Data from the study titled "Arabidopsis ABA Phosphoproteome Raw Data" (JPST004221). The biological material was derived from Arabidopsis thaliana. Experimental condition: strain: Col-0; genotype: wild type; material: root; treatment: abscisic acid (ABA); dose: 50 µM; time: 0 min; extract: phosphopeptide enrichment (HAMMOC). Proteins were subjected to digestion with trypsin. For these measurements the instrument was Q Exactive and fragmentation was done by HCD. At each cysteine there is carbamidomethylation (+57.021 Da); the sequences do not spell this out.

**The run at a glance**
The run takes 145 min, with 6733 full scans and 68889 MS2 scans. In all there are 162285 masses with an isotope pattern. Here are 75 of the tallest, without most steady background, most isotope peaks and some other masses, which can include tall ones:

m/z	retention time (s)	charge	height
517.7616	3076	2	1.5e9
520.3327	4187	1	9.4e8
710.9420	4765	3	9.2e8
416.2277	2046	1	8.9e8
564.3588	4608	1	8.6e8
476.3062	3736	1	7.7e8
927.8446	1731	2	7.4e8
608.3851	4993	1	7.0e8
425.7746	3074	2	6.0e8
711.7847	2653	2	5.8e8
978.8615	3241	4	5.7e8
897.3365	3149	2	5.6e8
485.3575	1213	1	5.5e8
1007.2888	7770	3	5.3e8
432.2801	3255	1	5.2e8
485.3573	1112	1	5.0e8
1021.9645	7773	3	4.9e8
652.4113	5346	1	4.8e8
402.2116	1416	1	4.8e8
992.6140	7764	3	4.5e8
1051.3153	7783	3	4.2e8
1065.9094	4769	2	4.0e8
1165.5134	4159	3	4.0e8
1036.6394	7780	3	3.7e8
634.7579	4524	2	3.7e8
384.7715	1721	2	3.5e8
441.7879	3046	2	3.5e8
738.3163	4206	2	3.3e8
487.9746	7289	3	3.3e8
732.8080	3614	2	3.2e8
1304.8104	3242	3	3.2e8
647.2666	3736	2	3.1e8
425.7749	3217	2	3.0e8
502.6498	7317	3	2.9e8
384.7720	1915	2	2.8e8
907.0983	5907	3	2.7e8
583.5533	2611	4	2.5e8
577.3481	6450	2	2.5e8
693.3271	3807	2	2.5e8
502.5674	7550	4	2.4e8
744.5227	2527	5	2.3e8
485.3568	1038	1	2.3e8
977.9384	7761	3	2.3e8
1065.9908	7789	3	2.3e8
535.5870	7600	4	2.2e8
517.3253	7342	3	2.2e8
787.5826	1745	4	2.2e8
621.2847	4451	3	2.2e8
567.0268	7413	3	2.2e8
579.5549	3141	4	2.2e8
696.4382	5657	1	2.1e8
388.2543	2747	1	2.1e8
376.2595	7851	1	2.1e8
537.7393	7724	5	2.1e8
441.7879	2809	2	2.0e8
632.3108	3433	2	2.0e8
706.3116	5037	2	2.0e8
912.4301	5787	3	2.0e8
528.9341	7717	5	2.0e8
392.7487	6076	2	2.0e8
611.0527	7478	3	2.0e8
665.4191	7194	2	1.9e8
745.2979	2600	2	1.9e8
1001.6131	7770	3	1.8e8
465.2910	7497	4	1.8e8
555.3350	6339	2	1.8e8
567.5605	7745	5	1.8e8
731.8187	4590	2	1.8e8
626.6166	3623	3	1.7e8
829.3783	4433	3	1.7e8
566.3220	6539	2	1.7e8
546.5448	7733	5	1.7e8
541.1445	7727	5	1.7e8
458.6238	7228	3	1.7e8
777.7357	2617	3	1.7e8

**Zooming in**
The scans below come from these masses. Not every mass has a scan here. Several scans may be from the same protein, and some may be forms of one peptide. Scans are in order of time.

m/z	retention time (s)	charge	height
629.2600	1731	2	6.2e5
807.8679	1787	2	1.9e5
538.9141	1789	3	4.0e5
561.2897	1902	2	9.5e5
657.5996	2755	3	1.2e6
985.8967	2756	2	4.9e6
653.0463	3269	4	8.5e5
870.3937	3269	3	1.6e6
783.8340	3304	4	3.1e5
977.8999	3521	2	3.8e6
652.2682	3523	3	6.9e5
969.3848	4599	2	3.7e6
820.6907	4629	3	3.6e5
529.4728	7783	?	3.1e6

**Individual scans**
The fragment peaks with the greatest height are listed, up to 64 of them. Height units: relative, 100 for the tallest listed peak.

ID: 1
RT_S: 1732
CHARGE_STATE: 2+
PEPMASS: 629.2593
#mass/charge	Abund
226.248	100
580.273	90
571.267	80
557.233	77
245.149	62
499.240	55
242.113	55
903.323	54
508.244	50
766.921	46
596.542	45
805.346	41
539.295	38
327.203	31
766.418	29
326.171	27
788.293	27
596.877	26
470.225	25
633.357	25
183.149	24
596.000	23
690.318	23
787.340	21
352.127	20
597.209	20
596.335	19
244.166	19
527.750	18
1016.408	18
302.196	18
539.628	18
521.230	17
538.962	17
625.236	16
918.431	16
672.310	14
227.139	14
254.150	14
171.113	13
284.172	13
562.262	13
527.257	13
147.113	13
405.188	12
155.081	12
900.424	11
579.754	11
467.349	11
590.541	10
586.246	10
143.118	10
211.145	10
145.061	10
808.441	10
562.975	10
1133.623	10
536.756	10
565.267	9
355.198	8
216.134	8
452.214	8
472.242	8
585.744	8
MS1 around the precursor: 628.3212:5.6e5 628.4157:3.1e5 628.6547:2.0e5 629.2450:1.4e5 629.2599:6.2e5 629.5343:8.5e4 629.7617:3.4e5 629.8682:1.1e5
Fragment ions: {"y1": 147.113, "y2": 284.172, "y5": 625.236, "y6": 788.293, "y7": 903.323, "y8": 1016.408, "y9++": 557.233, "y10++": 585.744, "b2": 145.061, "b3": 242.113, "b4": 355.198, "b5": 470.225, "y5-H3PO4": 527.257, "y6-H3PO4": 690.318, "y7-H3PO4": 805.346, "y8-H3PO4": 918.431, "y9-H3PO4++": 508.244, "y10-H3PO4++": 536.756, "b5-H2O": 452.214, "a4": 327.203, "p-H3PO4++": 580.273, "internal PLD": 326.171, "y10++ isotope": 586.246}
Call: SGPLDYSSS(+79.97)HK
ID confidence: 0.65
Could also be: SGPLDYSS(+79.97)SHK (prob. 0.25); SGPLDYS(+79.97)SSHK (prob. 0.10)
These differ only in where the modification sits.

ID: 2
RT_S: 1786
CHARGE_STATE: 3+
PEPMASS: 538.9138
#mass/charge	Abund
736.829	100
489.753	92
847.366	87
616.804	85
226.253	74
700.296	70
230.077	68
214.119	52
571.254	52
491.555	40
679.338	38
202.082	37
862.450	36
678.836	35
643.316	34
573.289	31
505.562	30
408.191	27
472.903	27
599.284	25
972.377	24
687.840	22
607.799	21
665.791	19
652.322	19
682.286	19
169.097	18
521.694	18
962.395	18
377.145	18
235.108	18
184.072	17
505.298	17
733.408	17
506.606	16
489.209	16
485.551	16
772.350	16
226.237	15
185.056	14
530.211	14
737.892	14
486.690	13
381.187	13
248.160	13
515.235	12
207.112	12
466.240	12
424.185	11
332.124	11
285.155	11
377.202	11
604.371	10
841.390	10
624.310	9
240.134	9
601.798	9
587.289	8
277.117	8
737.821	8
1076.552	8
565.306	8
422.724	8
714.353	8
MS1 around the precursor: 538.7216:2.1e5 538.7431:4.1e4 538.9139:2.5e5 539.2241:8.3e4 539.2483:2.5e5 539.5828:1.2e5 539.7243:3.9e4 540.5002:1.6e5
Fragment ions: {"y3": 377.202, "y4": 505.298, "y5": 604.371, "y6": 733.408, "y7": 862.450, "y9": 1076.552, "y11++": 665.791, "y13++": 736.829, "y13+++": 491.555, "y14++": 772.350, "y14+++": 515.235, "b3": 214.119, "b4": 285.155, "y7-H2O++": 422.724, "y10-H3PO4++": 573.289, "y11-H3PO4++": 616.804, "y12-H3PO4++": 652.322, "y13-H3PO4++": 687.840}
Call: AAAASS(+79.97)DVEEVKTEK
ID confidence: 0.95

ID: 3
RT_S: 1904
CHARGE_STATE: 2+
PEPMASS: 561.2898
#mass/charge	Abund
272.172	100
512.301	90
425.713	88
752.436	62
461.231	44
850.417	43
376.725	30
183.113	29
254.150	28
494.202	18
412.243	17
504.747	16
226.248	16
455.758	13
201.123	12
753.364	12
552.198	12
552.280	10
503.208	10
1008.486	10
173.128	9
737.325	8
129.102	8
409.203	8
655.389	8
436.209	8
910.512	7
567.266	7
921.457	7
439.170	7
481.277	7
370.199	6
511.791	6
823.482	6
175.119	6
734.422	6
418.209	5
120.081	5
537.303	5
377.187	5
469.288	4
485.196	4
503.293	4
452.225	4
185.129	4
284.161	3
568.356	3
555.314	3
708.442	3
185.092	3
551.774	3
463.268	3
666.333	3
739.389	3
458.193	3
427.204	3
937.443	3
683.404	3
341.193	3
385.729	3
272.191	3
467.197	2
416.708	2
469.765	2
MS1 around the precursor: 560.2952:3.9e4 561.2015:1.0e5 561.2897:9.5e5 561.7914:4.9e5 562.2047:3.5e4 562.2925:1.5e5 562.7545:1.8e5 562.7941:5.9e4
Fragment ions: {"y1": 175.119, "y2": 272.172, "y3": 439.170, "y4": 567.266, "y5": 666.333, "y6": 753.364, "y6++": 377.187, "y8": 921.457, "y8++": 461.231, "y9": 1008.486, "y9++": 504.747, "b2": 201.123, "b6": 555.314, "b7": 683.404, "y3-H3PO4": 341.193, "y4-H3PO4": 469.288, "y5-H3PO4": 568.356, "y6-H3PO4": 655.389, "y8-H3PO4": 823.482, "y8-H3PO4++": 412.243, "y8-H2O++": 452.225, "y9-H3PO4": 910.512, "y9-H3PO4++": 455.758, "b2-H2O": 183.113, "b3-H2O": 254.150, "b6-H2O": 537.303, "b8-H3PO4": 752.436, "a2": 173.128, "p-H3PO4++": 512.301, "p-H2O++": 552.280, "internal PS": 185.092, "internal PSV": 284.161}
Call: ISAPSVKS(+79.97)PR
ID confidence: 0.99

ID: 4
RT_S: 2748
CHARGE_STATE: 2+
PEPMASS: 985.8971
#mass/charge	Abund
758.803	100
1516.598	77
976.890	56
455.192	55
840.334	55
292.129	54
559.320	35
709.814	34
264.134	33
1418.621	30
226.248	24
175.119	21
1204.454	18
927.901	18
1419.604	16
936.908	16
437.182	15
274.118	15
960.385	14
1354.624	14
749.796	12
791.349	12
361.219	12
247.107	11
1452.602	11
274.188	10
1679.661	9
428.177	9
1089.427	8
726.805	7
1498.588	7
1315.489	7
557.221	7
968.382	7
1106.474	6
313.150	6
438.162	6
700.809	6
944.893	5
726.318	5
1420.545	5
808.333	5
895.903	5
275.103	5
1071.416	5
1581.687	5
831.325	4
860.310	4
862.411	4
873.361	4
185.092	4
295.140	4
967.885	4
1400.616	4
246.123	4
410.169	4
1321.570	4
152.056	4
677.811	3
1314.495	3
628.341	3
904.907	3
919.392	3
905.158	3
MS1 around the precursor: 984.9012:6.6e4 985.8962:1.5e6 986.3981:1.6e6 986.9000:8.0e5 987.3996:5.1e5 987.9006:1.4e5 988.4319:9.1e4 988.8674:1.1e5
Fragment ions: {"y1": 175.119, "y2": 274.188, "y3": 361.219, "y5": 559.320, "y6": 726.318, "y7": 873.361, "y8": 960.385, "y9": 1089.427, "y10": 1204.454, "y13": 1516.598, "y13++": 758.803, "y14": 1679.661, "y14++": 840.334, "b2": 292.129, "b3": 455.192, "y6-H3PO4": 628.341, "y8-H3PO4": 862.411, "y9-H2O": 1071.416, "y10-H3PO4": 1106.474, "y11-NH3": 1315.489, "y12-H3PO4": 1321.570, "y13-H3PO4": 1418.621, "y13-CH4SO": 1452.602, "y13-H2O": 1498.588, "y13-H3PO4++": 709.814, "y13-CH4SO++": 726.805, "y13-H2O++": 749.796, "y14-H3PO4": 1581.687, "y14-H3PO4++": 791.349, "y14-CH4SO++": 808.333, "y14-H2O++": 831.325, "b2-H2O": 274.118, "b2-NH3": 275.103, "b3-H2O": 437.182, "b3-NH3": 438.162, "b11-H3PO4": 1314.495, "a2": 264.134, "p-H3PO4++": 936.908, "p-H2O++": 976.890, "internal PS": 185.092, "internal PSQ-H2O": 295.140, "internal PSQ": 313.150, "internal PSQD": 428.177, "internal PSQDE": 557.221}
Call: QYYPSQDESM(+15.99)S(+79.97)PTSVR
ID confidence: 0.98

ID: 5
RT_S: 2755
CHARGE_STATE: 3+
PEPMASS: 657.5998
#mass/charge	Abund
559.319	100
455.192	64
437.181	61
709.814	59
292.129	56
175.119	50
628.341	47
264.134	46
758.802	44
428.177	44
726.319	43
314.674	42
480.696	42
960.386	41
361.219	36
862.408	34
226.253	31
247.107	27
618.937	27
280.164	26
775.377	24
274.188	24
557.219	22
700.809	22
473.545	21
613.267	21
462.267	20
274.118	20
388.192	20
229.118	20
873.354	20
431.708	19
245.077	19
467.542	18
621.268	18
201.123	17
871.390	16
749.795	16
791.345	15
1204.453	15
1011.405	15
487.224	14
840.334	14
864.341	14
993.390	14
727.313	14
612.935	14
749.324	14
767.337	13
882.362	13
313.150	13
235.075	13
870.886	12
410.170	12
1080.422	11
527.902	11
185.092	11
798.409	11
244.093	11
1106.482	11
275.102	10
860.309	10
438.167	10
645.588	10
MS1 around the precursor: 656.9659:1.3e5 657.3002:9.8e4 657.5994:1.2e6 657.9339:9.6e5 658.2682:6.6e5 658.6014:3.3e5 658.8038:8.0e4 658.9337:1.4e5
Same neutral mass as scan 4, at another charge and at about the same time. Shared peaks include that scan's y3, y5, y6, y7, y8, y10, y13++ and y14++.
Fragment ions: {"y1": 175.119, "y2": 274.188, "y3": 361.219, "y4": 462.267, "y5": 559.319, "y5++": 280.164, "y6": 726.319, "y7": 873.354, "y7++": 437.181, "y8": 960.386, "y8++": 480.696, "y10": 1204.453, "y13++": 758.802, "y14++": 840.334, "b2": 292.129, "b3": 455.192, "b6": 767.337, "b7": 882.362, "b8": 1011.405, "y6-H3PO4": 628.341, "y6-H3PO4++": 314.674, "y7-H3PO4": 775.377, "y7-H3PO4++": 388.192, "y7-H2O++": 428.177, "y8-H3PO4": 862.408, "y8-H3PO4++": 431.708, "y10-H3PO4": 1106.482, "y13-H3PO4++": 709.814, "y13-H2O++": 749.795, "y14-H3PO4++": 791.345, "b2-H2O": 274.118, "b2-NH3": 275.102, "b3-NH3": 438.167, "b5-H2O": 621.268, "b6-H2O": 749.324, "b8-H2O": 993.390, "b9-H2O": 1080.422, "a2": 264.134, "internal PS": 185.092, "internal SM(+15.99)": 235.075, "internal QD": 244.093, "internal DE": 245.077, "internal PSQ": 313.150, "internal PSQDE": 557.219}
Call: QYYPSQDESM(+15.99)S(+79.97)PTSVR
ID confidence: 0.99

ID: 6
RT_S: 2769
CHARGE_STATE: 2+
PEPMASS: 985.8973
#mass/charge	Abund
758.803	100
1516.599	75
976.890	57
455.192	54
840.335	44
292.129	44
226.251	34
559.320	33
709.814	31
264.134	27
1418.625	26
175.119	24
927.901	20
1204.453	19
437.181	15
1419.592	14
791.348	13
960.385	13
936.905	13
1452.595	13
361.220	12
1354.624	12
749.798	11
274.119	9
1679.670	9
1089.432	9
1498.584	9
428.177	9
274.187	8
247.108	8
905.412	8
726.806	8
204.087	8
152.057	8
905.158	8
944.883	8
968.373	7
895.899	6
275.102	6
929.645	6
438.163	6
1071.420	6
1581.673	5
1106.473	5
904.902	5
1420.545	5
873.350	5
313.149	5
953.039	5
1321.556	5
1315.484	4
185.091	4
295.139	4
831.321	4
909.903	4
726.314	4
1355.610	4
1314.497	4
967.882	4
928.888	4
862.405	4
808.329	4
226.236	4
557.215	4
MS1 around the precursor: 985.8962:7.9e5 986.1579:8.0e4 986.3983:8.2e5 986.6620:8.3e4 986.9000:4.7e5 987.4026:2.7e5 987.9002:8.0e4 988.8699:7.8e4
Same precursor as scan 4 and at about the same time. Shared peaks include that scan's y7, y8, y9, y10, y13, y13++, y14 and y14++.
Fragment ions: {"y1": 175.119, "y2": 274.187, "y3": 361.220, "y5": 559.320, "y6": 726.314, "y7": 873.350, "y8": 960.385, "y9": 1089.432, "y10": 1204.453, "y13": 1516.599, "y13++": 758.803, "y14": 1679.670, "y14++": 840.335, "b2": 292.129, "b3": 455.192, "y8-H3PO4": 862.405, "y9-H2O": 1071.420, "y10-H3PO4": 1106.473, "y11-NH3": 1315.484, "y13-H3PO4": 1418.625, "y13-CH4SO": 1452.595, "y13-H2O": 1498.584, "y13-H3PO4++": 709.814, "y13-CH4SO++": 726.806, "y13-H2O++": 749.798, "y14-H3PO4": 1581.673, "y14-H3PO4++": 791.348, "b2-H2O": 274.119, "b2-NH3": 275.102, "b3-H2O": 437.181, "b3-NH3": 438.163, "b11-H3PO4": 1314.497, "a2": 264.134, "p-H3PO4++": 936.905, "p-H2O++": 976.890, "internal PS": 185.091, "internal PSQ-H2O": 295.139, "internal PSQ": 313.149, "internal PSQD": 428.177}
Call: QYYPSQDESM(+15.99)S(+79.97)PTSVR
ID confidence: 0.90
Could also be: QYYPSQDES(+79.97)M(+15.99)SPTSVR (prob. 0.05)
These differ only in where the modification sits.

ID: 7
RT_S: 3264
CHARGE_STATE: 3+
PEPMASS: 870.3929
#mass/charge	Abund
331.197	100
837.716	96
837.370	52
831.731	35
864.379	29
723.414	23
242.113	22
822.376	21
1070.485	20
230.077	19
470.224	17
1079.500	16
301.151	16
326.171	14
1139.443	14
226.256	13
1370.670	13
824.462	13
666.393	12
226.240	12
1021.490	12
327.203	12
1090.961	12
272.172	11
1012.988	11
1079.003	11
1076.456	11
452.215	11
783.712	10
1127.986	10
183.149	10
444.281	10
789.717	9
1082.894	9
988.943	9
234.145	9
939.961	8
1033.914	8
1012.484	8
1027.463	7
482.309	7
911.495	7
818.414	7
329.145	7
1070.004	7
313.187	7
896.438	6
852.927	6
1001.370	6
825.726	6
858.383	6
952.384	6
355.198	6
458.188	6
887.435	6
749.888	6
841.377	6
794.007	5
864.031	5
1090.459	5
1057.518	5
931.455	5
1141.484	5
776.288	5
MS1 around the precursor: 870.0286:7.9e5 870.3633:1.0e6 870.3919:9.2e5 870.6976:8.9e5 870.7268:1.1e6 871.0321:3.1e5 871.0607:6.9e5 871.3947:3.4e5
Fragment ions: {"y2": 272.172, "y4": 482.309, "y6": 666.393, "y7": 723.414, "y8": 824.462, "y9": 911.495, "y15": 1370.670, "y16++": 749.888, "y17++": 818.414, "y20++": 988.943, "y21++": 1070.485, "y22++": 1127.986, "y24+++": 822.376, "y25+++": 841.377, "b3": 242.113, "b4": 355.198, "b5": 470.224, "y18-H3PO4++": 852.927, "y19-H3PO4++": 896.438, "y20-H3PO4++": 939.961, "y21-H3PO4++": 1021.490, "y22-H3PO4++": 1079.003, "b5-H2O": 452.215, "a4": 327.203, "internal PLD": 326.171, "y22-H3PO4++ isotope": 1079.500}
Call: SGPLDYSSS(+79.97)HKGGSGSNSTGPSPLPR
ID confidence: 0.85
Could also be: SGPLDYSS(+79.97)SHKGGSGSNSTGPSPLPR (prob. 0.10)
These differ only in where the modification sits.

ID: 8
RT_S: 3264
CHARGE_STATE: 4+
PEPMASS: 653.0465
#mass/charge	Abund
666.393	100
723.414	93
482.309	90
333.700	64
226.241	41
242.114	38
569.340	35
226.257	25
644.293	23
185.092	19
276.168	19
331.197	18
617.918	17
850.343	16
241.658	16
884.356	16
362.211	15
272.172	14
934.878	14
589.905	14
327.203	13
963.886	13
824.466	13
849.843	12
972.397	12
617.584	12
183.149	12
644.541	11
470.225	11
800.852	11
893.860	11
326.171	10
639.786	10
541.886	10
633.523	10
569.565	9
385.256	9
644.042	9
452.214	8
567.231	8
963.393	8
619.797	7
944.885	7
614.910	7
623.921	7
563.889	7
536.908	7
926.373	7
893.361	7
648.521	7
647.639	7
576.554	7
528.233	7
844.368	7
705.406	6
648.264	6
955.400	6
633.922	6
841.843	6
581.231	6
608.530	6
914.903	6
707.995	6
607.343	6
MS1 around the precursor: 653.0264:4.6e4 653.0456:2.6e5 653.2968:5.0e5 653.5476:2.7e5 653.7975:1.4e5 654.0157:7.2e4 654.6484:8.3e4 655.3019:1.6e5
Fragment ions: {"y2": 272.172, "y3": 385.256, "y4": 482.309, "y4++": 241.658, "y5": 569.340, "y6": 666.393, "y6++": 333.700, "y7": 723.414, "y7++": 362.211, "y8": 824.466, "b3": 242.114, "b5": 470.225, "b17++": 849.843, "b18++": 893.361, "b20++": 972.397, "y5-H2O++": 276.168, "y7-H2O": 705.406, "b5-H2O": 452.214, "b17-H3PO4++": 800.852, "b18-H3PO4++": 844.368, "b18-H2O++": 884.356, "b19-H2O++": 934.878, "b20-H2O++": 963.393, "b20-NH3++": 963.886, "internal PS": 185.092, "internal PLD": 326.171, "b17++ isotope": 850.343, "b18++ isotope": 893.860}
Call: SGPLDYSS(+79.97)SHKGGSGSNSTGPSPLPR
ID confidence: 0.25
Could also be: SGPLDYS(+79.97)SSHKGGSGSNSTGPSPLPR (prob. 0.20); SGPLDYSSS(+79.97)HKGGSGSNSTGPSPLPR (prob. 0.20); SGPLDYSSSHKGGS(+79.97)GSNSTGPSPLPR (prob. 0.20)
These differ only in where the modification sits.

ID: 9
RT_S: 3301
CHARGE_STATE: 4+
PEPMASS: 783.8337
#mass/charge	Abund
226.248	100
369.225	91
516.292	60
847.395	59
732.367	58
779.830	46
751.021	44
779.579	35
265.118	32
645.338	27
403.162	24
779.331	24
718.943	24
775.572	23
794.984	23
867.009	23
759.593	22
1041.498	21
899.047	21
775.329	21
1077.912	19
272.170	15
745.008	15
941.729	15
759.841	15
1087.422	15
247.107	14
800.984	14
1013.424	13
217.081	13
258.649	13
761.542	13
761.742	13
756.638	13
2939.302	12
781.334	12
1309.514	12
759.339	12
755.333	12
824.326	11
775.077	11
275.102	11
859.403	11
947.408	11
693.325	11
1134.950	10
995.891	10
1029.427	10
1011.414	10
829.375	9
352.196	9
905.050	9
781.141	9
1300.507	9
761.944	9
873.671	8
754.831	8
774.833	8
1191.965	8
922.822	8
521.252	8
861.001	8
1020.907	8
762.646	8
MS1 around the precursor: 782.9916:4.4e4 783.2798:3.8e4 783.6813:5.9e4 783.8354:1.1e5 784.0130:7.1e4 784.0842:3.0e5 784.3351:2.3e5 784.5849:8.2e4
Fragment ions: {"y2": 272.170, "y3": 369.225, "y4": 516.292, "y4++": 258.649, "y5": 645.338, "y6": 732.367, "y7": 847.395, "y17++": 995.891, "y24+++": 947.408, "b8": 1029.427, "b10": 1309.514, "b19+++": 762.646, "b20+++": 800.984, "y3-NH3": 352.196, "y7-H2O": 829.375, "b2-H2O": 275.102, "b3-H2O": 403.162, "b8-H2O": 1011.414, "b17-H2O++": 1020.907, "b18-H2O++": 1077.912, "b19-NH3++": 1134.950, "b20-H2O++": 1191.965, "b22-NH3++": 1300.507, "a2": 265.118, "p-H3PO4++++": 759.339, "p-H2O++++": 779.331, "p-NH3++++": 779.579, "internal SE": 217.081, "p-H3PO4++++ isotope": 759.593, "p-H3PO4++++ 2nd isotope": 759.841, "p-NH3++++ isotope": 779.830}
Call: EYQQQHQSLS(+79.97)N(+0.98)GHHSSENLDSEFPPR
ID confidence: 0.75
Could also be: EYQQQHQSLS(+79.97)NGHHSSEN(+0.98)LDSEFPPR (prob. 0.10)

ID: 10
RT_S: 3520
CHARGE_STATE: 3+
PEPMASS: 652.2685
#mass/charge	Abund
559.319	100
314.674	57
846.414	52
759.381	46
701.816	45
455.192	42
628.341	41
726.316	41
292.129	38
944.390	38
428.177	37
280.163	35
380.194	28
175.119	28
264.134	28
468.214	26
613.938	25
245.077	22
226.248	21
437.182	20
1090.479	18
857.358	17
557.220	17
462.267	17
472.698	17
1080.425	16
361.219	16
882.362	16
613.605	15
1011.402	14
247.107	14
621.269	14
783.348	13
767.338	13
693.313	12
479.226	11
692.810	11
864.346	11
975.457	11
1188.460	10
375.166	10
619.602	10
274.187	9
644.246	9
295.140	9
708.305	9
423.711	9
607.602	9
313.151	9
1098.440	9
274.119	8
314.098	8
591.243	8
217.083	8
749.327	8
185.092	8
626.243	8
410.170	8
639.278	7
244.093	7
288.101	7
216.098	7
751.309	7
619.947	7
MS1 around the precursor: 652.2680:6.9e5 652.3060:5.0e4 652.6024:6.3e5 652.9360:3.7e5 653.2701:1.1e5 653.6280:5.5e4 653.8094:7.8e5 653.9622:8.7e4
Relative to scan 5, the neutral mass is about 15.99 Da lighter. Shared peaks include that scan's b8, y1, y2, y3, y4, y5, y5++ and y6. Shifted by that mass, divided by the ion's charge: scan 5's y7 to 857.358, y8 to 944.390, y8++ to 472.698, y10 to 1188.460.
Fragment ions: {"y1": 175.119, "y2": 274.187, "y3": 361.219, "y4": 462.267, "y5": 559.319, "y5++": 280.163, "y6": 726.316, "y7": 857.358, "y8": 944.390, "y8++": 472.698, "y10": 1188.460, "b2": 292.129, "b3": 455.192, "b5": 639.278, "b6": 767.338, "b7": 882.362, "b8": 1011.402, "b9": 1098.440, "y6-H3PO4": 628.341, "y6-H2O": 708.305, "y6-H3PO4++": 314.674, "y7-H3PO4": 759.381, "y7-H3PO4++": 380.194, "y8-H3PO4": 846.414, "y8-H3PO4++": 423.711, "y9-H3PO4": 975.457, "y10-H3PO4": 1090.479, "y13-H3PO4++": 701.816, "y14-H3PO4++": 783.348, "b2-H2O": 274.119, "b3-H2O": 437.182, "b5-H2O": 621.269, "b6-H2O": 749.327, "b7-H2O": 864.346, "b9-H2O": 1080.425, "a2": 264.134, "p-H3PO4+++": 619.602, "internal PS": 185.092, "internal SQ": 216.098, "internal ES": 217.083, "internal QD": 244.093, "internal DE": 245.077, "internal PSQ-H2O": 295.140, "internal PSQ": 313.151, "internal PSQD": 428.177, "internal PSQDE": 557.220}
Call: QYYPSQDESMS(+79.97)PTSVR
ID confidence: 0.99

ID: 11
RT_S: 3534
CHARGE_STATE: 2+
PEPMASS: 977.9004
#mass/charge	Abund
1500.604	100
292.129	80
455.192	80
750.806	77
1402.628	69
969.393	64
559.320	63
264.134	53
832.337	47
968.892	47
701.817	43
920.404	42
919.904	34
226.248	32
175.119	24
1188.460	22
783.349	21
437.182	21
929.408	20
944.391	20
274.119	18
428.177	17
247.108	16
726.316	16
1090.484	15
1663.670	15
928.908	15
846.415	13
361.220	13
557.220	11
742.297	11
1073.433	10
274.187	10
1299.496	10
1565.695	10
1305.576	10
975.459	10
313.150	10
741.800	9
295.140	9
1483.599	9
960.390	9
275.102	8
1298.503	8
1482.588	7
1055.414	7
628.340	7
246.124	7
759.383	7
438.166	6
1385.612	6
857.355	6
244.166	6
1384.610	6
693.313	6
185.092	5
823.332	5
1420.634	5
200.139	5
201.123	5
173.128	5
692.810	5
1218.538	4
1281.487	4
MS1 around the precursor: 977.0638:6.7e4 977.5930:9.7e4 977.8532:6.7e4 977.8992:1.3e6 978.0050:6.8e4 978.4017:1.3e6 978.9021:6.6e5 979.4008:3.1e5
Same neutral mass as scan 10, in a different charge state and at about the same time. The peaks in common include that scan's y1, y2, y3, y5, y6, y7, y8 and y10.
Fragment ions: {"y1": 175.119, "y2": 274.187, "y3": 361.220, "y5": 559.320, "y6": 726.316, "y7": 857.355, "y8": 944.391, "y9": 1073.433, "y10": 1188.460, "y13": 1500.604, "y13++": 750.806, "y14": 1663.670, "y14++": 832.337, "b2": 292.129, "b3": 455.192, "y6-H3PO4": 628.340, "y7-H3PO4": 759.383, "y8-H3PO4": 846.415, "y9-H3PO4": 975.459, "y9-H2O": 1055.414, "y10-H3PO4": 1090.484, "y11-H3PO4": 1218.538, "y11-NH3": 1299.496, "y12-H3PO4": 1305.576, "y13-H3PO4": 1402.628, "y13-H2O": 1482.588, "y13-H3PO4++": 701.817, "y13-H2O++": 741.800, "y13-NH3++": 742.297, "y14-H3PO4": 1565.695, "y14-H3PO4++": 783.349, "y14-H2O++": 823.332, "b2-H2O": 274.119, "b2-NH3": 275.102, "b3-H2O": 437.182, "b3-NH3": 438.166, "b11-H3PO4": 1298.503, "a2": 264.134, "p-H3PO4++": 928.908, "p-H2O++": 968.892, "p-NH3++": 969.393, "internal PS": 185.092, "internal PSQ-H2O": 295.140, "internal PSQ": 313.150, "internal PSQD": 428.177, "internal PSQDE": 557.220, "p-H3PO4++ isotope": 929.408, "y13-H2O isotope": 1483.599}
Call: QYYPSQDESMS(+79.97)PTSVR
ID confidence: 0.99

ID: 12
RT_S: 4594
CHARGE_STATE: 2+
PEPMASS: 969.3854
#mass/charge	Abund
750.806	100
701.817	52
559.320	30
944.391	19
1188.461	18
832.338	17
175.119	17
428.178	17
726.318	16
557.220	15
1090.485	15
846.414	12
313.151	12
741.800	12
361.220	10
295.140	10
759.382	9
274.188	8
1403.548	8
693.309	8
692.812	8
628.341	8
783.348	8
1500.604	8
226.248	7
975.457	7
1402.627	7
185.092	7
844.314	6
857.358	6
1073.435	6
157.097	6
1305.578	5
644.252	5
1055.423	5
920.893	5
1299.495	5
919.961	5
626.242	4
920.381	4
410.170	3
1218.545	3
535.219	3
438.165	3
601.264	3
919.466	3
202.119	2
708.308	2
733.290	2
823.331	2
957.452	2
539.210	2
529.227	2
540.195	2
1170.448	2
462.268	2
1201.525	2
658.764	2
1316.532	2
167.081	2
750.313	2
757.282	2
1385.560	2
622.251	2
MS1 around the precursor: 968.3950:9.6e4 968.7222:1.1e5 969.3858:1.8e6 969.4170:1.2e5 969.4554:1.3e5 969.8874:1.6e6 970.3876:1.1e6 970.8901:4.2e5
Against scan 10, this peptide measures about 17.03 Da lighter. Shared peaks include scan 10's y2, y3, y4, y5, y6, y7, y8 and y10. Shifted by that mass: scan 10's b3 to 438.165, b5 to 622.251, b6 to 750.313.
Fragment ions: {"y1": 175.119, "y2": 274.188, "y3": 361.220, "y4": 462.268, "y5": 559.320, "y6": 726.318, "y7": 857.358, "y8": 944.391, "y9": 1073.435, "y10": 1188.461, "y11++": 658.764, "y12": 1403.548, "y13": 1500.604, "y13++": 750.806, "y14++": 832.338, "b3": 438.165, "b4": 535.219, "b5": 622.251, "b6": 750.313, "y6-H3PO4": 628.341, "y6-H2O": 708.308, "y7-H3PO4": 759.382, "y8-H3PO4": 846.414, "y9-H3PO4": 975.457, "y9-H2O": 1055.423, "y10-H3PO4": 1090.485, "y10-H2O": 1170.448, "y11-H3PO4": 1218.545, "y11-NH3": 1299.495, "y12-H3PO4": 1305.578, "y13-H3PO4": 1402.627, "y13-H3PO4++": 701.817, "y13-H2O++": 741.800, "y14-H3PO4++": 783.348, "y14-H2O++": 823.331, "b6-NH3": 733.290, "a3": 410.170, "internal PS-CO": 157.097, "internal PS-H2O": 167.081, "internal PS": 185.092, "internal PSQ-H2O": 295.140, "internal PSQ": 313.151, "internal PSQD": 428.178, "internal PSQDE": 557.220, "internal PSQDES": 644.252}
Call: (-17.03)-QYYPSQDESMS(+79.97)PTSVR
ID confidence: 0.99

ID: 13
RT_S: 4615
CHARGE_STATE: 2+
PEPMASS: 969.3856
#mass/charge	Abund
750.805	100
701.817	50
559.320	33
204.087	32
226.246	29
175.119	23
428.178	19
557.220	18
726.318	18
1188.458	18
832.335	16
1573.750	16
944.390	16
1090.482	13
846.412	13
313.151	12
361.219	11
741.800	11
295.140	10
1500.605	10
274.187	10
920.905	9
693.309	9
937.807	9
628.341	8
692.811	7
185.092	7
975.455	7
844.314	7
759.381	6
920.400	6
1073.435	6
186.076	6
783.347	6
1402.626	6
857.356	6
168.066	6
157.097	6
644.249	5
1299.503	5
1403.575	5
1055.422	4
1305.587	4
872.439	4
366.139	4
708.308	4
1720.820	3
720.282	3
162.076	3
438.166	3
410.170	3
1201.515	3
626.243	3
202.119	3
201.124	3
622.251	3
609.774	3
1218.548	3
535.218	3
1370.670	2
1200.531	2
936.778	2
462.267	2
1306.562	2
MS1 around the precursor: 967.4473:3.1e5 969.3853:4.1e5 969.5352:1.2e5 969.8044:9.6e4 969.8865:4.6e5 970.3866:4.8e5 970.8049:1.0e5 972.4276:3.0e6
The same precursor as scan 12 and at about the same time. Shared peaks include that scan's y6, y7, y8, y9, y10, y13, y13++ and y14++.
Fragment ions: {"y1": 175.119, "y2": 274.187, "y3": 361.219, "y4": 462.267, "y5": 559.320, "y6": 726.318, "y7": 857.356, "y8": 944.390, "y9": 1073.435, "y10": 1188.458, "y13": 1500.605, "y13++": 750.805, "y14++": 832.335, "b3": 438.166, "b4": 535.218, "b5": 622.251, "y6-H3PO4": 628.341, "y6-H2O": 708.308, "y7-H3PO4": 759.381, "y8-H3PO4": 846.412, "y9-H3PO4": 975.455, "y9-H2O": 1055.422, "y10-H3PO4": 1090.482, "y11-H3PO4": 1218.548, "y11-NH3": 1299.503, "y11-H3PO4++": 609.774, "y13-H3PO4": 1402.626, "y13-H3PO4++": 701.817, "y13-H2O++": 741.800, "y14-H3PO4++": 783.347, "a3": 410.170, "p-H3PO4++": 920.400, "internal PS-CO": 157.097, "internal PS": 185.092, "internal PSQ-H2O": 295.140, "internal PSQ": 313.151, "internal PSQD": 428.178, "internal PSQDE": 557.220, "internal PSQDES": 644.249, "p-H3PO4++ isotope": 920.905}
Call: (-17.03)-QYYPSQDESMS(+79.97)PTSVR
ID confidence: 0.99

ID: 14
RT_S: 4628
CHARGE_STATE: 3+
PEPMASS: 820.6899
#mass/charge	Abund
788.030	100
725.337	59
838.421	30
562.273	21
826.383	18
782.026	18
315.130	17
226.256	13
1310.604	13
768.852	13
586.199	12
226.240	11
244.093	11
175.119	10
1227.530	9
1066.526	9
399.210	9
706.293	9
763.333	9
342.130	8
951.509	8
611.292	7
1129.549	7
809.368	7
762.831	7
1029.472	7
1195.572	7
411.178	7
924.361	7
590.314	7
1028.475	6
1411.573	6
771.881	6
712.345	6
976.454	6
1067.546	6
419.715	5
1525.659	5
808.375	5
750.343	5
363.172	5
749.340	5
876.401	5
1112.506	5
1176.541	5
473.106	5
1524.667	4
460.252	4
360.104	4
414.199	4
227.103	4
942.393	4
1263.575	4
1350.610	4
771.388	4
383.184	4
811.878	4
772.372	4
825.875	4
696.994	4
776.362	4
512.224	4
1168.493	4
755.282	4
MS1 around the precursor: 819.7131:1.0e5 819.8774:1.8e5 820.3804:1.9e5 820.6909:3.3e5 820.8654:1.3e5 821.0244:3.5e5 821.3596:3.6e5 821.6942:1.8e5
Fragment ions: {"y1": 175.119, "y3": 399.210, "y4": 562.273, "y5": 725.337, "y5++": 363.172, "y6": 838.421, "y6++": 419.715, "y7": 951.509, "y8": 1066.526, "y9": 1195.572, "y10": 1310.604, "y12++": 768.852, "y13++": 825.875, "y14++": 876.401, "y16++": 976.454, "y17+++": 696.994, "b8": 924.361, "b13++": 755.282, "b4-H3PO4": 411.178, "b5-H3PO4": 512.224, "b6-H3PO4": 611.292, "b7-H3PO4": 712.345, "b8-H3PO4": 826.383, "b13-H3PO4": 1411.573, "b13-H3PO4++": 706.293, "b14-H3PO4": 1524.667, "b14-H3PO4++": 762.831, "p-H3PO4+++": 788.030, "internal PE": 227.103, "internal PED": 342.130, "internal DED": 360.104, "internal PEDED": 586.199, "b14-H3PO4++ isotope": 763.333, "b14-H3PO4 isotope": 1525.659}
Call: GS(+79.97)FHTVTNPEDEDLIYYSHR
ID confidence: 0.95

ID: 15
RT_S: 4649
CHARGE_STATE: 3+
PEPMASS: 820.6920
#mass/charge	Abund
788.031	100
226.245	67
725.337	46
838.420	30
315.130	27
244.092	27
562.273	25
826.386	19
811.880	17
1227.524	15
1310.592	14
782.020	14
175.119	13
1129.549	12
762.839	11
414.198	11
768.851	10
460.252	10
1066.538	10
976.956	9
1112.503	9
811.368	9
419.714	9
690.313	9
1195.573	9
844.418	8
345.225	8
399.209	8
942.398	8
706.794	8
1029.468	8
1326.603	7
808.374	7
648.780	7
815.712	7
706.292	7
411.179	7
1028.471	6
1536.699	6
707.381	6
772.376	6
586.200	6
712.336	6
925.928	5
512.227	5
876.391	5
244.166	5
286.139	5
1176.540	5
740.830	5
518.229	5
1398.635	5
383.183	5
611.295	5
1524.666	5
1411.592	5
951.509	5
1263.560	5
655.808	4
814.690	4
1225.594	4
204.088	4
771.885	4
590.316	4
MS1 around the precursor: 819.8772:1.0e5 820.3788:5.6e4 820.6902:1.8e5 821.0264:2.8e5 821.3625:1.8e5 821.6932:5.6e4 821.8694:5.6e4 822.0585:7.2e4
The same precursor as scan 14 and at about the same time. Shared peaks include that scan's y6, y6++, y7, y8, y9, y10, y12++ and y14++.
Fragment ions: {"y1": 175.119, "y3": 399.209, "y4": 562.273, "y5": 725.337, "y6": 838.420, "y6++": 419.714, "y7": 951.509, "y8": 1066.538, "y9": 1195.573, "y10": 1310.592, "y10++": 655.808, "y12": 1536.699, "y12++": 768.851, "y14++": 876.391, "y15++": 925.928, "b4-H3PO4": 411.179, "b5-H3PO4": 512.227, "b6-H3PO4": 611.295, "b7-H3PO4": 712.336, "b8-H3PO4": 826.386, "b12-H3PO4++": 648.780, "b13-H3PO4": 1411.592, "b13-H3PO4++": 706.292, "b14-H3PO4": 1524.666, "b14-H3PO4++": 762.839, "p-H3PO4+++": 788.031, "p-H2O+++": 814.690, "internal PEDED": 586.200, "b13-H3PO4++ isotope": 706.794}
Call: GS(+79.97)FHTVTNPEDEDLIYYSHR
ID confidence: 0.85
Could also be: GSFHT(+79.97)VTNPEDEDLIYYSHR (prob. 0.15)
These differ only in where the modification sits.

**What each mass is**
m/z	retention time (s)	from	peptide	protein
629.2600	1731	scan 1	SGPLDYSSS(+79.97)HK (site uncertain)	NAP1
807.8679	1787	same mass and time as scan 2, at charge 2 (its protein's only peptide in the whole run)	AAAASS(+79.97)DVEEVKTEK	FLN2 (rests on one peptide)
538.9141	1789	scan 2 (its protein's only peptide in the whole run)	AAAASS(+79.97)DVEEVKTEK	FLN2 (rests on one peptide)
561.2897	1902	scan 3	ISAPSVKS(+79.97)PR	NAP1
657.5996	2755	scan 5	QYYPSQDESM(+15.99)S(+79.97)PTSVR	NAP1
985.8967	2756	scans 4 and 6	QYYPSQDESM(+15.99)S(+79.97)PTSVR	NAP1
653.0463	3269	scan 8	SGPLDYSS(+79.97)SHKGGSGSNSTGPSPLPR (only a guess)	NAP1, if the peptide is right
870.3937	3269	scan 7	SGPLDYSSS(+79.97)HKGGSGSNSTGPSPLPR (site uncertain)	NAP1
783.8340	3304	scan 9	EYQQQHQSLS(+79.97)N(+0.98)GHHSSENLDSEFPPR (uncertain)	NAP1
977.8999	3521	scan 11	QYYPSQDESMS(+79.97)PTSVR	NAP1
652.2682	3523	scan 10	QYYPSQDESMS(+79.97)PTSVR	NAP1
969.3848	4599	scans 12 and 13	(-17.03)-QYYPSQDESMS(+79.97)PTSVR	NAP1
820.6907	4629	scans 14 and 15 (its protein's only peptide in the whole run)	GS(+79.97)FHTVTNPEDEDLIYYSHR	MUK11.18 (rests on one peptide)
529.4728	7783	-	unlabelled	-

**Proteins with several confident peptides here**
- Scans 1, 3, 4, 5, 6, 7, 9, 10, 11, 12 and 13: 5 peptides of Protein NAP1 (NAP1, Q5S2C4). These scans cover residues 6-21, 782-791, 1195-1220 and 1385-1410 of its 1425 residues. Scan 8 may belong here too.